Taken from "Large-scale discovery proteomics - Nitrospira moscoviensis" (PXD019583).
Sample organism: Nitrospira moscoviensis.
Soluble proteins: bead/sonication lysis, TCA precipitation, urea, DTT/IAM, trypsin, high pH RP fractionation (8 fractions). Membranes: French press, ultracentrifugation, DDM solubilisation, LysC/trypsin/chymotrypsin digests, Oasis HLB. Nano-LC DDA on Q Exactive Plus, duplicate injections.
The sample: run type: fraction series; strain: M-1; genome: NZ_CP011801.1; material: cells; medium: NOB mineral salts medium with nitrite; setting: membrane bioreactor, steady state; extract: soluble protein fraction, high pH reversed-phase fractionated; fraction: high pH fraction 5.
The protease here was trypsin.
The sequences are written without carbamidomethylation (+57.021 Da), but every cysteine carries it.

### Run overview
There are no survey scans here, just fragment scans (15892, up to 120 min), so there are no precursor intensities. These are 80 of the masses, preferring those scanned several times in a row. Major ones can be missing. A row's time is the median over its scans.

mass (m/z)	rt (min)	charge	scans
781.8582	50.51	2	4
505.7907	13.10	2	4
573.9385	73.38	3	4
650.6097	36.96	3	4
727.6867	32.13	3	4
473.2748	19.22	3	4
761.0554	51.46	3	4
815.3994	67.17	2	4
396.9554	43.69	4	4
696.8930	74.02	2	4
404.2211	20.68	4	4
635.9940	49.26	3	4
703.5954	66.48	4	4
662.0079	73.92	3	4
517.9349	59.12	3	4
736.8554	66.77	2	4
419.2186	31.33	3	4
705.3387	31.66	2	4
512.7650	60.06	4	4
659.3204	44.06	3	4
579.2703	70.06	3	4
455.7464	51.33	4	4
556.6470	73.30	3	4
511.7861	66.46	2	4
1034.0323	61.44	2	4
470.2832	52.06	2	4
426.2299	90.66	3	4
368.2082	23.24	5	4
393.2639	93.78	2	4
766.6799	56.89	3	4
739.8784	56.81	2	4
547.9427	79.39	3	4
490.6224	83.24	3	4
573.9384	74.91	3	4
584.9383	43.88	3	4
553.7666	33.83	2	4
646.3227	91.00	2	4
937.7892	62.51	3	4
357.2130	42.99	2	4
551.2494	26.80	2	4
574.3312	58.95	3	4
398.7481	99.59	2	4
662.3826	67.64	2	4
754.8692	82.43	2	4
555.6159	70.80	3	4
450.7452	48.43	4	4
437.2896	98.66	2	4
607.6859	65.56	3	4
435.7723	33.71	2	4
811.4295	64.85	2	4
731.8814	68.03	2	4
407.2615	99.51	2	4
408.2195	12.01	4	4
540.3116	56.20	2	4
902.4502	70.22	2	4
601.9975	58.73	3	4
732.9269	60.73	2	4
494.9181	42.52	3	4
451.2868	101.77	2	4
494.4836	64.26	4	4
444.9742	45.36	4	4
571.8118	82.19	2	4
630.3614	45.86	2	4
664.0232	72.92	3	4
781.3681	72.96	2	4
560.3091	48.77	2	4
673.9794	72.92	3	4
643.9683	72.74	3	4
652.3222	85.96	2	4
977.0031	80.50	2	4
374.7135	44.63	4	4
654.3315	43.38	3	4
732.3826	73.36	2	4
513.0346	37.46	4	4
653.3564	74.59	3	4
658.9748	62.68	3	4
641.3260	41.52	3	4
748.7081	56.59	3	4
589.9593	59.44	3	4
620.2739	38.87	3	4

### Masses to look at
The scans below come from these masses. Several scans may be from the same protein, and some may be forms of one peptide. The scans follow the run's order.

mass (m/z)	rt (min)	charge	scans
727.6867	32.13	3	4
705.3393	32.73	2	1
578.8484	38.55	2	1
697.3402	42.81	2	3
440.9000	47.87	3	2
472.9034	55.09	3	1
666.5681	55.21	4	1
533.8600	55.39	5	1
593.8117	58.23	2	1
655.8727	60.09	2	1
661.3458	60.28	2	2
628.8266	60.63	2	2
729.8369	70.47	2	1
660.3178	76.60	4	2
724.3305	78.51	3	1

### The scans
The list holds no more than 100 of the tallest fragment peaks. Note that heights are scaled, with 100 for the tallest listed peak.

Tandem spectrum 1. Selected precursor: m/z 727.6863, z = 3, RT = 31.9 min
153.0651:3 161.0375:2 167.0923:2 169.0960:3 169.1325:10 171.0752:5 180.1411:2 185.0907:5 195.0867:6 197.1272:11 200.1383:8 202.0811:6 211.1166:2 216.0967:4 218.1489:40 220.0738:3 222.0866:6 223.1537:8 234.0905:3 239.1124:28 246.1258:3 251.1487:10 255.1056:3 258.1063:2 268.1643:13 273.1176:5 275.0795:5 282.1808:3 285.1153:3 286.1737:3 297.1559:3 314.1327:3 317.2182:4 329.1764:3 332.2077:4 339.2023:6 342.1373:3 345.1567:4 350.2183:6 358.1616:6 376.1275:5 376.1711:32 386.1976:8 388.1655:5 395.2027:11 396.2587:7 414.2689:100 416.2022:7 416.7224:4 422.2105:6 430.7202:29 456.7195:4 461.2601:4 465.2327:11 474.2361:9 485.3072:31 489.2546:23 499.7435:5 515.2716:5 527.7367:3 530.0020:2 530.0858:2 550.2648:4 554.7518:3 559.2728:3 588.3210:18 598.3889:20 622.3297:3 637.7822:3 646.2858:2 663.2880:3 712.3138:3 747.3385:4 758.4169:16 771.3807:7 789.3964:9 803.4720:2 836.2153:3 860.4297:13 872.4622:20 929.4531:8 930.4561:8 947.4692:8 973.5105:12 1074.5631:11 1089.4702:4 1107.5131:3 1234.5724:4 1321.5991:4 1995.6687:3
Best match: THHIVSNASCTTNCLAPVAK (firm, 99%)
Peak labels: 169.0960 [int(AP)], 169.1325 [int(PV-CO)], 197.1272 [int(PV)], 200.1383 [y2-H2O], 202.0811 [int(SN)], 211.1166 [a2], 216.0967 [int(TN)], 218.1489 [y2], 223.1537 [int(HI-CO)], 239.1124 [b2], 251.1487 [int(HI)], 255.1056 [int(SNA-H2O)], 268.1643 [int(APV)], 273.1176 [int(SNA)], 275.0795 [int(NC)], 282.1808 [int(LAP)], 317.2182 [y3], 329.1764 [b6-H2O^2], 339.2023 [int(APVA)], 345.1567 [int(CLA)], 350.2183 [int(HIV)], 358.1616 [b3-H2O], 376.1275 [int(TNC)], 376.1711 [b3], 386.1976 [b7-H2O^2], 388.1655 [int(NCL)], 395.2027 [b7^2], 396.2587 [y4-H2O], 414.2689 [y4], 422.2105 [b8-NH3^2], 430.7202 [b8^2], 461.2601 [a4], 465.2327 [b9-H2O^2], 474.2361 [b9^2], 485.3072 [y5], 489.2546 [b4], 588.3210 [b5], 598.3889 [y6], 646.2858 [b12-H2O^2], 712.3138 [b13^2], 758.4169 [y7], 771.3807 [b7-H2O], 789.3964 [b7], 860.4297 [b8], 872.4622 [y8], 929.4531 [b9-H2O], 930.4561 [b9-H2O iso1], 947.4692 [b9], 973.5105 [y9], 1074.5631 [y10], 1089.4702 [b10-H2O], 1234.5724 [y11]

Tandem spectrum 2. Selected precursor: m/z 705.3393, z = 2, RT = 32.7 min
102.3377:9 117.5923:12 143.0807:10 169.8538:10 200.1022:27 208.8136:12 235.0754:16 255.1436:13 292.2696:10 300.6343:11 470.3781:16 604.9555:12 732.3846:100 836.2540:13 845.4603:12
Best match: AAGMSM[+15.9949]IPTSTGAAK (fair, 70%); or AAGM[+15.9949]SMIPTSTGAAK (speculative, 20%)
Same sequence; the site is what is uncertain.
Peak labels under the best match: 143.0807 [b2], 200.1022 [b3], 235.0754 [int(SM[+15.9949])], 732.3846 [y8], 845.4603 [y9]

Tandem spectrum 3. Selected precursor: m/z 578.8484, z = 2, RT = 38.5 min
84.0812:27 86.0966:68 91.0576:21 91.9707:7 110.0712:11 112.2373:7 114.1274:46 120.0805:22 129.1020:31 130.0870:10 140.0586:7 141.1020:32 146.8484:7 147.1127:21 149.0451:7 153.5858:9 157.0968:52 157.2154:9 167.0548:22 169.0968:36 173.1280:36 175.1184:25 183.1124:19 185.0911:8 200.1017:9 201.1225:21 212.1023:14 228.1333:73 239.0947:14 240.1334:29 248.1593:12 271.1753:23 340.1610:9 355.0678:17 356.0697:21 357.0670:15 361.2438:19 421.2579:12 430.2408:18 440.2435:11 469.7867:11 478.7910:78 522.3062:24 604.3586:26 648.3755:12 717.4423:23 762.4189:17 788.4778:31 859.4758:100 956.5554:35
Best match: ISPAAIKDLTK (firm, 99%)
Peak labels: 84.0812 [imm(K-NH3)], 86.0966 [imm(L/I)], 129.1020 [y1-H2O], 130.0870 [y1-NH3], 147.1127 [y1], 173.1280 [a2], 183.1124 [b2-H2O], 201.1225 [b2], 240.1334 [int(PAA)], 248.1593 [y2], 361.2438 [y3], 421.2579 [y8-H2O^2], 440.2435 [b5], 469.7867 [y9-H2O^2], 478.7910 [y9^2], 522.3062 [y10^2], 604.3586 [y5], 717.4423 [y6], 788.4778 [y7]
Probably co-isolated: VGAAPNQVVFR [z=2] - 157.0968 [b2], 175.1184 [y1], 228.1333 [b3], 648.3755 [y5], 762.4189 [y6], 859.4758 [y7]

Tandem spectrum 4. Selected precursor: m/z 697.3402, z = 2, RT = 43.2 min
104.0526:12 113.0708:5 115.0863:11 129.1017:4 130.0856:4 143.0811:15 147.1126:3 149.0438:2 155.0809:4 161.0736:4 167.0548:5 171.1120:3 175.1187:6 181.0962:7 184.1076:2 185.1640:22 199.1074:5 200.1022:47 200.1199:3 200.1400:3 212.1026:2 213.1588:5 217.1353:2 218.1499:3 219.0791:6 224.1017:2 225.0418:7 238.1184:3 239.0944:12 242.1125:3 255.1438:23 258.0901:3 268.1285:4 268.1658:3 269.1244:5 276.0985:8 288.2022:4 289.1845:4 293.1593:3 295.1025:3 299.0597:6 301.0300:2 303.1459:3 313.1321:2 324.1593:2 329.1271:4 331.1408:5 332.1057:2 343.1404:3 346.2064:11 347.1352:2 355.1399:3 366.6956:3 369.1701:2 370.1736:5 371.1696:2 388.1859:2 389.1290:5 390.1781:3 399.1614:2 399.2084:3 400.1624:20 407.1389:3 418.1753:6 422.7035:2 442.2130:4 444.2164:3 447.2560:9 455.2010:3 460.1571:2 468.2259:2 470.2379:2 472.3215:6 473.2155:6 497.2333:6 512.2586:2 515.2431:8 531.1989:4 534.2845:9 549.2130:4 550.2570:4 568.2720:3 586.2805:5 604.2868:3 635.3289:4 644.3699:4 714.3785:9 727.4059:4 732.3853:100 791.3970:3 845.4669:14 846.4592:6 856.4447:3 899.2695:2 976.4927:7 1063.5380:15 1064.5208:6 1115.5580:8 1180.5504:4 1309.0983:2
Best match: AAGMSMIPTSTGAAK (firm, 99%)
Peak labels: 104.0526 [imm(M)], 115.0863 [a2], 129.1017 [y1-H2O], 130.0856 [y1-NH3], 143.0811 [b2], 147.1126 [y1], 171.1120 [int(PT-CO)], 181.0962 [int(PT-H2O)], 199.1074 [int(PT)], 200.1022 [b3], 200.1400 [y2-H2O], 218.1499 [y2], 219.0791 [int(MS)], 258.0901 [int(GMS-H2O)], 276.0985 [int(GMS)], 289.1845 [y3], 303.1459 [a4], 313.1321 [b4-H2O], 331.1408 [b4], 346.2064 [y4], 347.1352 [int(AGMS)], 366.6956 [y8^2], 390.1781 [a5], 400.1624 [b5-H2O], 407.1389 [int(GMSM)], 418.1753 [b5], 447.2560 [y5], 515.2431 [int(PTSTGA)], 531.1989 [b6-H2O], 534.2845 [y6], 549.2130 [b6], 635.3289 [y7], 714.3785 [y8-H2O], 732.3853 [y8], 845.4669 [y9], 1063.5380 [y11]

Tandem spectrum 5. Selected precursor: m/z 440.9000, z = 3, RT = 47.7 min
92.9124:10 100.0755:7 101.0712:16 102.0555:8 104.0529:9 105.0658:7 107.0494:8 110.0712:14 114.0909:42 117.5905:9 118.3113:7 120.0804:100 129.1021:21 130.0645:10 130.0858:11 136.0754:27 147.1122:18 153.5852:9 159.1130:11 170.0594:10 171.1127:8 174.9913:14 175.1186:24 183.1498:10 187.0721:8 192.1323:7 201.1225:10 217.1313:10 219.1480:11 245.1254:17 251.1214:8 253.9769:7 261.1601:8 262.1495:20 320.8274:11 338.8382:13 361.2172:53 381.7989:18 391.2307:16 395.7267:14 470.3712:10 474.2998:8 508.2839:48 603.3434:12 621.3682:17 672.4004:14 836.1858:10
Best match: VSQQAADLFVSR (good, 90%)
Peak labels: 101.0712 [imm(Q)], 120.0804 [imm(F)], 159.1130 [a2], 175.1186 [y1], 245.1254 [y2-NH3], 262.1495 [y2], 361.2172 [y3], 508.2839 [y4], 621.3682 [y5]

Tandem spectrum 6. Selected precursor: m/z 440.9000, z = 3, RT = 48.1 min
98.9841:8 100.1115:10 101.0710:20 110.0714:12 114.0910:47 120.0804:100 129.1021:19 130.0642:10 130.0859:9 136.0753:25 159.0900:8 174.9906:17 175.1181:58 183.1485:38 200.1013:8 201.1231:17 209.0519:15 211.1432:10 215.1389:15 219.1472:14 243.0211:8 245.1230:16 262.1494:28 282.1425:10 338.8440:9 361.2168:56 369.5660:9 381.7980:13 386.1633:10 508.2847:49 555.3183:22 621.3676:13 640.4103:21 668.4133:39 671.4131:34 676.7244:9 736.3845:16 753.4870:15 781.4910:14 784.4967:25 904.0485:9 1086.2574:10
The same precursor as scan 5 and at about the same time. Shared peaks include that scan's y1, y2, y3, y4 and y5.
Best match: VSQQAADLFVSR (firm, 99%)
Peak labels: 101.0710 [imm(Q)], 120.0804 [imm(F)], 175.1181 [y1], 245.1230 [y2-NH3], 262.1494 [y2], 361.2168 [y3], 386.1633 [int(QAAD)], 508.2847 [y4], 621.3676 [y5]

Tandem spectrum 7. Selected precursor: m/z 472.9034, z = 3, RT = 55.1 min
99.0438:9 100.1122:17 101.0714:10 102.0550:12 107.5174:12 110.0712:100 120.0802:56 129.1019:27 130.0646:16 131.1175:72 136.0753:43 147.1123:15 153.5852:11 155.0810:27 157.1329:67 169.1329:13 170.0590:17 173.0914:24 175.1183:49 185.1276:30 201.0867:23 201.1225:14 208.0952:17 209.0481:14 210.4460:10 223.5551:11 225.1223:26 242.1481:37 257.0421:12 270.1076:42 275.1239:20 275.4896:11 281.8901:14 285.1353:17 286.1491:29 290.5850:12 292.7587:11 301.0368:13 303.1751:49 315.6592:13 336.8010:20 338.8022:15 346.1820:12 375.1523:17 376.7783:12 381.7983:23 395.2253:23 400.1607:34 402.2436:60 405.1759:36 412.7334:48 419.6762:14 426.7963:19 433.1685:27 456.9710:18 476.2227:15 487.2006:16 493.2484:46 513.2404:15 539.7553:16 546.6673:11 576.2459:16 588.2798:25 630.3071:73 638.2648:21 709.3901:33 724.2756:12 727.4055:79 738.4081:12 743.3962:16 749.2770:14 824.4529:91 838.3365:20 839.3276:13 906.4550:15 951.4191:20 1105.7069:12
Best match: LQPGDYIHFNGR (firm, 99%)
Peak labels: 101.0714 [imm(Q)], 110.0712 [imm(H)], 120.0802 [imm(F)], 136.0753 [imm(Y)], 175.1183 [y1], 225.1223 [b2-NH3], 242.1481 [b2], 270.1076 [int(PGD)], 315.6592 [y5^2], 346.1820 [y3], 433.1685 [int(PGDY)], 476.2227 [y4-NH3], 493.2484 [y4], 539.7553 [y9^2], 588.2798 [y10^2], 630.3071 [y5], 743.3962 [y6], 906.4550 [y7]

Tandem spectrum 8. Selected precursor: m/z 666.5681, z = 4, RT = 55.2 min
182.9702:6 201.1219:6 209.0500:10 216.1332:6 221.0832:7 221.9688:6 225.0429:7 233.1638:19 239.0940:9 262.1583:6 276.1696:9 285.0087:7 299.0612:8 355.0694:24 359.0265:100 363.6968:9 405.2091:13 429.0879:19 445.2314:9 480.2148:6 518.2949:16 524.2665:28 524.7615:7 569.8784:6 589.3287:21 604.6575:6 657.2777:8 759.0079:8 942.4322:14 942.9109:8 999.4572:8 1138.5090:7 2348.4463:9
Best match: IFKYDITGGRYEESDYHAIGSGGK (good, 90%)
Peak labels: 233.1638 [a2], 363.6968 [y8^2], 405.2091 [y5], 445.2314 [y9^2], 518.2949 [y6], 589.3287 [y7], 759.0079 [y21^3], 942.4322 [y18^2]

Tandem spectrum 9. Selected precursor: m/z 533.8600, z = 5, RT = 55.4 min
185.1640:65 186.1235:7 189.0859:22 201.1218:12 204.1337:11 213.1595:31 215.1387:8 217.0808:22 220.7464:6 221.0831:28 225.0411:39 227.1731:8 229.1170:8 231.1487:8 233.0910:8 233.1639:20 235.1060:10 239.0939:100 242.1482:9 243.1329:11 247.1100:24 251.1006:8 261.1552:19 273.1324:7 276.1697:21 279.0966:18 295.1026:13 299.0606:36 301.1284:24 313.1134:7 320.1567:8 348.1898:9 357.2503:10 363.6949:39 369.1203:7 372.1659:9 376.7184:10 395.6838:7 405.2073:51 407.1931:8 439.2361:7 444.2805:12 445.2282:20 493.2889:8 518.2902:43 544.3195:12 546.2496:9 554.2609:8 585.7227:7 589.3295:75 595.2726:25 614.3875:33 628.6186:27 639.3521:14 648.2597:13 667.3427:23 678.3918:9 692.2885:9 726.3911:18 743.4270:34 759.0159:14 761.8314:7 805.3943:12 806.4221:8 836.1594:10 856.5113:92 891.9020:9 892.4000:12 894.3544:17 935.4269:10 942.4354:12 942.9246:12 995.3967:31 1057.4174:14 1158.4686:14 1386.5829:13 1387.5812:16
Best match: IFKYDITGGRYEESDYHAIGSGGK picked at isotope +2 (firm, 99%)
Peak labels: 186.1235 [b3-H2O^2], 204.1337 [y2], 233.1639 [a2], 242.1482 [int(AIG)], 261.1552 [b2], 348.1898 [y4], 363.6949 [y8^2], 372.1659 [int(YHA)], 405.2073 [y5], 407.1931 [int(KYD)], 445.2282 [y9^2], 518.2902 [y6], 546.2496 [y11^2], 554.2609 [int(FKYD)], 589.3295 [y7], 628.6186 [y18^3], 639.3521 [a5], 667.3427 [b5], 726.3911 [y8], 759.0159 [y21^3], 891.9020 [y17^2], 892.4000 [y17^2 iso1], 942.4354 [y18^2]

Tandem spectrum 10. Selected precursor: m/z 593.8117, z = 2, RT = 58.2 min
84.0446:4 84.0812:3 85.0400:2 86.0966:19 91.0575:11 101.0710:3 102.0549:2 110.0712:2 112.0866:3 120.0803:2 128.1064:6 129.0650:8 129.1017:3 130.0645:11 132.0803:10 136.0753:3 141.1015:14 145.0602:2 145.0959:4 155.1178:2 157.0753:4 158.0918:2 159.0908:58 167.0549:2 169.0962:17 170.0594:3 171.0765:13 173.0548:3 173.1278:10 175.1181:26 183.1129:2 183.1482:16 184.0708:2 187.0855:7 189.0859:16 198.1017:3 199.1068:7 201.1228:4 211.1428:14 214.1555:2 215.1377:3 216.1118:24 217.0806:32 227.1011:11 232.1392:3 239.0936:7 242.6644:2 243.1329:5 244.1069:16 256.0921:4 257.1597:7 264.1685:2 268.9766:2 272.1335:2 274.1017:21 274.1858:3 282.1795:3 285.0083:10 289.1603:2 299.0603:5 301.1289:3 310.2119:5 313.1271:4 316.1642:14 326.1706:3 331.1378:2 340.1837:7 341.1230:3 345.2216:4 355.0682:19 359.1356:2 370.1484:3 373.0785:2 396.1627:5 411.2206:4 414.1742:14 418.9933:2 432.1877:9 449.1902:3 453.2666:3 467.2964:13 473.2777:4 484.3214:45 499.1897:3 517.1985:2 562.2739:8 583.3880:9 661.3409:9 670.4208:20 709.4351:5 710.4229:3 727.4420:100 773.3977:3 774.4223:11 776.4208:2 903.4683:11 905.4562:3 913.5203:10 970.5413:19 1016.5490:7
Best match: TDGWGSVPIVR (firm, 99%)
Peak labels: 86.0966 [imm(L/I)], 112.0866 [imm(R-NH3)], 145.0602 [int(GS)], 158.0918 [y1-NH3], 159.0908 [imm(W)], 173.0548 [int(DG)], 175.1181 [y1], 183.1482 [int(PI-CO)], 189.0859 [a2], 211.1428 [int(PI)], 216.1118 [int(GW-CO)], 217.0806 [b2], 244.1069 [int(GW)], 256.0921 [b3-H2O], 257.1597 [y2-NH3], 274.1017 [b3], 274.1858 [y2], 301.1289 [int(GWG)], 310.2119 [int(VPI)], 313.1271 [int(WGS-H2O)], 331.1378 [int(WGS)], 359.1356 [int(DGW)], 467.2964 [y4-NH3], 484.3214 [y4], 499.1897 [b5-H2O], 517.1985 [b5], 583.3880 [y5], 670.4208 [y6], 709.4351 [y7-H2O], 727.4420 [y7], 913.5203 [y8], 970.5413 [y9]

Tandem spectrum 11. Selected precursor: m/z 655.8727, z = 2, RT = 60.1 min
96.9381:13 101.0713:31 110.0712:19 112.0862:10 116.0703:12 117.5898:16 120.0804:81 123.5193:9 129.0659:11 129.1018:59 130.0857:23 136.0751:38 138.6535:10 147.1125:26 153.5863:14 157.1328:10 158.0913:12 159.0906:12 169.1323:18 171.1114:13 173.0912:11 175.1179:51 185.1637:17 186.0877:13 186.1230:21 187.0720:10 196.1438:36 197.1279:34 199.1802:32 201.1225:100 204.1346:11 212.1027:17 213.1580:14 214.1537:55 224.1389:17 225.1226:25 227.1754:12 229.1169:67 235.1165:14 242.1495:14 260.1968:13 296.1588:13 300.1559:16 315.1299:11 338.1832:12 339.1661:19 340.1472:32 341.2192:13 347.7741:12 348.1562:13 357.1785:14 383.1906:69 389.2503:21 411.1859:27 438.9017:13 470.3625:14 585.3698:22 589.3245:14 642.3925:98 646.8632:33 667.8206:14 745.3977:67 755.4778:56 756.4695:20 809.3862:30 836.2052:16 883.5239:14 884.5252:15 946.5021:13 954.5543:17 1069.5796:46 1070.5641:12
Best match: QLDAQLGPVTLR (firm, 99%)
Peak labels: 101.0713 [a1], 112.0862 [imm(R-NH3)], 158.0913 [y1-NH3], 175.1179 [y1], 214.1537 [a2], 224.1389 [b2-H2O], 225.1226 [b2-NH3], 242.1495 [b2], 300.1559 [int(LDA)], 315.1299 [int(DAQ)], 339.1661 [b3-H2O], 340.1472 [b3-NH3], 357.1785 [b3], 389.2503 [y3], 411.1859 [b4-NH3], 585.3698 [y5], 642.3925 [y6], 646.8632 [prec-H2O^2], 755.4778 [y7], 883.5239 [y8], 884.5252 [y8 iso1], 954.5543 [y9], 1069.5796 [y10]

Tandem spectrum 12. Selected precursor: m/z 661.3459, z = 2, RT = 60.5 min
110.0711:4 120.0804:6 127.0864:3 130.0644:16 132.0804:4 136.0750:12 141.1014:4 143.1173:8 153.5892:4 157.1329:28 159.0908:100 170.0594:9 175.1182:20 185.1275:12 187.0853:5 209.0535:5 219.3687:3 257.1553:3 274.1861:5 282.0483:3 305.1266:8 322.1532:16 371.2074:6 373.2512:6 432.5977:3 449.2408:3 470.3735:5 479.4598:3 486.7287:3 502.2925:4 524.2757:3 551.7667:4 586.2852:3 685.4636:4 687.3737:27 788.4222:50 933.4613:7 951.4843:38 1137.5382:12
Best match: ALWYTGQEVVR (firm, 99%)
Peak labels: 136.0750 [imm(Y)], 157.1329 [a2], 159.0908 [imm(W)], 175.1182 [y1], 185.1275 [b2], 274.1861 [y2], 371.2074 [b3], 373.2512 [y3], 502.2925 [y4], 687.3737 [y6], 788.4222 [y7], 951.4843 [y8]

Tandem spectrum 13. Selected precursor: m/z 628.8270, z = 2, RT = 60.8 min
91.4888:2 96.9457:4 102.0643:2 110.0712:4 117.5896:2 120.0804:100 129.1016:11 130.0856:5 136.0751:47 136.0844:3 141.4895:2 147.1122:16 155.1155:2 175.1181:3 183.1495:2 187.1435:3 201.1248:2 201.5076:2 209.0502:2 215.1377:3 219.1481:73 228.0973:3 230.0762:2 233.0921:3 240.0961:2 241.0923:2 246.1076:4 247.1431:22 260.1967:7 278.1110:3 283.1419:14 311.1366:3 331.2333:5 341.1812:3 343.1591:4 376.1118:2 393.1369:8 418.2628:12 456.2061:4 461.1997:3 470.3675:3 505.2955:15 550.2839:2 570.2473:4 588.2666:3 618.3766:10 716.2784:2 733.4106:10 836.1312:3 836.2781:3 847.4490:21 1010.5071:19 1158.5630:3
Best match: VFYNDLSSAIK (firm, 99%)
Peak labels: 120.0804 [imm(F)], 129.1016 [y1-H2O], 130.0856 [y1-NH3], 136.0751 [imm(Y)], 147.1122 [y1], 219.1481 [a2], 228.0973 [int(SSA-H2O)], 230.0762 [int(ND)], 246.1076 [int(SSA)], 247.1431 [b2], 260.1967 [y2], 278.1110 [int(YN)], 283.1419 [int(FY-CO)], 311.1366 [int(FY)], 331.2333 [y3], 343.1591 [int(NDL)], 393.1369 [int(YND)], 418.2628 [y4], 505.2955 [y5], 618.3766 [y6], 733.4106 [y7], 847.4490 [y8], 1010.5071 [y9]

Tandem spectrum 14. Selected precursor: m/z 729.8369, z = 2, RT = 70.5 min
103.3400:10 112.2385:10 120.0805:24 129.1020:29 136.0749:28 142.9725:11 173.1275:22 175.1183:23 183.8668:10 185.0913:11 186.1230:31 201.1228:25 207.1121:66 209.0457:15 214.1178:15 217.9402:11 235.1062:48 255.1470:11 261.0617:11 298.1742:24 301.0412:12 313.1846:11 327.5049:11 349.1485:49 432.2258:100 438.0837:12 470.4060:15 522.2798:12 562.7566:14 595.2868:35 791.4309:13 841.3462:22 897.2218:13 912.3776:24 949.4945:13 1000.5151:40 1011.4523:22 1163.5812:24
Best match: SFNVVAMDYPGMK (firm, 99%)
Peak labels: 120.0805 [imm(F)], 129.1020 [y1-H2O], 136.0749 [imm(Y)], 186.1230 [int(NV-CO)], 207.1121 [a2], 214.1178 [int(NV)], 235.1062 [b2], 313.1846 [int(NVV)], 349.1485 [b3], 432.2258 [y4], 595.2868 [y5], 841.3462 [y7], 912.3776 [y8], 1011.4523 [y9]

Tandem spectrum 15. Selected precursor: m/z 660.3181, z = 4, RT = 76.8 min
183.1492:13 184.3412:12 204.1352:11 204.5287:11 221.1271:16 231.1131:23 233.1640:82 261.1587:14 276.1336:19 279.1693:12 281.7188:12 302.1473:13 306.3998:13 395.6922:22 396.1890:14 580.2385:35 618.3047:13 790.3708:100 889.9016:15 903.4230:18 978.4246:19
Best match: LFQTELEHYEKLEGMPLSCEGK (tentative, 60%); or another sequence or form (tentative, 40%)
Peak labels: 204.1352 [y2], 233.1640 [a2], 261.1587 [b2], 276.1336 [int(FQ)], 395.6922 [y7^2], 580.2385 [y5], 790.3708 [y7], 903.4230 [y8-H2O], 978.4246 [y9]

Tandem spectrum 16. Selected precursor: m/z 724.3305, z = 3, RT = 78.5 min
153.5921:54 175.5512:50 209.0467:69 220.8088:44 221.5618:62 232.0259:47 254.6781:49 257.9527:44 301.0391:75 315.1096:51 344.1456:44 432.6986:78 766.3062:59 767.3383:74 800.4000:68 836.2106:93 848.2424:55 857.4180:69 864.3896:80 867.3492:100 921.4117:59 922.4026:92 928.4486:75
Best match: IDDYSAMAIAGAAGPCIEM[+15.9949]AK (good, 90%)
Peak labels: 315.1096 [int(GPC)], 344.1456 [b3], 432.6986 [y7^2], 767.3383 [y6], 857.4180 [y8-CH4SO], 864.3896 [y7], 867.3492 [b8], 921.4117 [y8], 928.4486 [y9-CH4SO]

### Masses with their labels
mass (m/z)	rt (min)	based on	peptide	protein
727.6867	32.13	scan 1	THHIVSNASCTTNCLAPVAK	gapA
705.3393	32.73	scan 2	AAGMSM[+15.9949]IPTSTGAAK (site uncertain)	gapA
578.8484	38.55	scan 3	ISPAAIKDLTK	DUF4340 domain-containing protein (A0A0K2G9H5)
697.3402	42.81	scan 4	AAGMSMIPTSTGAAK	gapA
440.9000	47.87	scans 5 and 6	VSQQAADLFVSR	DUF4340 domain-containing protein (A0A0K2G9H5)
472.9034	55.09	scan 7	LQPGDYIHFNGR	Plastocyanin-like domain-containing protein (A0A0K2GIY6)
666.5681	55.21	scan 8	IFKYDITGGRYEESDYHAIGSGGK	prcB
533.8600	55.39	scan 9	IFKYDITGGRYEESDYHAIGSGGK picked at isotope +2	prcB
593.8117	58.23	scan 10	TDGWGSVPIVR	TldD/PmbA family protein (A0A0K2GK14)
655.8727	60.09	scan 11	QLDAQLGPVTLR	STAS/SEC14 domain-containing protein (A0A0K2GCJ1)
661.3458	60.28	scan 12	ALWYTGQEVVR	Ferredoxin (A0A0K2G870)
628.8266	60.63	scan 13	VFYNDLSSAIK	STAS/SEC14 domain-containing protein (A0A0K2GCJ1)
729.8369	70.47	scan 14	SFNVVAMDYPGMK	Plastocyanin-like domain-containing protein (A0A0K2GIY6)
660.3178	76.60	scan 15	LFQTELEHYEKLEGMPLSCEGK (uncertain)	prcB, if the peptide is right
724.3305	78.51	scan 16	IDDYSAMAIAGAAGPCIEM[+15.9949]AK	prcB

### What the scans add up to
- Scans 1, 2 and 4: 2 peptides of Glyceraldehyde-3-phosphate dehydrogenase (gapA, A0A0K2G8Y1). These scans cover residues 143-162 and 200-214 of its 337 residues.
- Scans 3, 5 and 6: 2 peptides of DUF4340 domain-containing protein (NITMOv2_1172, A0A0K2G9H5). These scans cover residues 298-308 and 357-368 of its 457 residues.
- Scans 7 and 14: 2 peptides of Plastocyanin-like domain-containing protein (NITMOv2_4529, A0A0K2GIY6). These scans cover residues 1162-1173 and 1223-1235 of its 1610 residues.
- Scans 8, 9 and 16: 2 peptides of Proteasome subunit beta (prcB, A0A0K2GG69). These scans cover residues 91-111 and 170-193 of its 275 residues. Scan 15 may belong here too.
- Scans 11 and 13: 2 peptides of STAS/SEC14 domain-containing protein (NITMOv2_1897, A0A0K2GCJ1). These scans cover residues 66-77 and 102-112 of its 119 residues.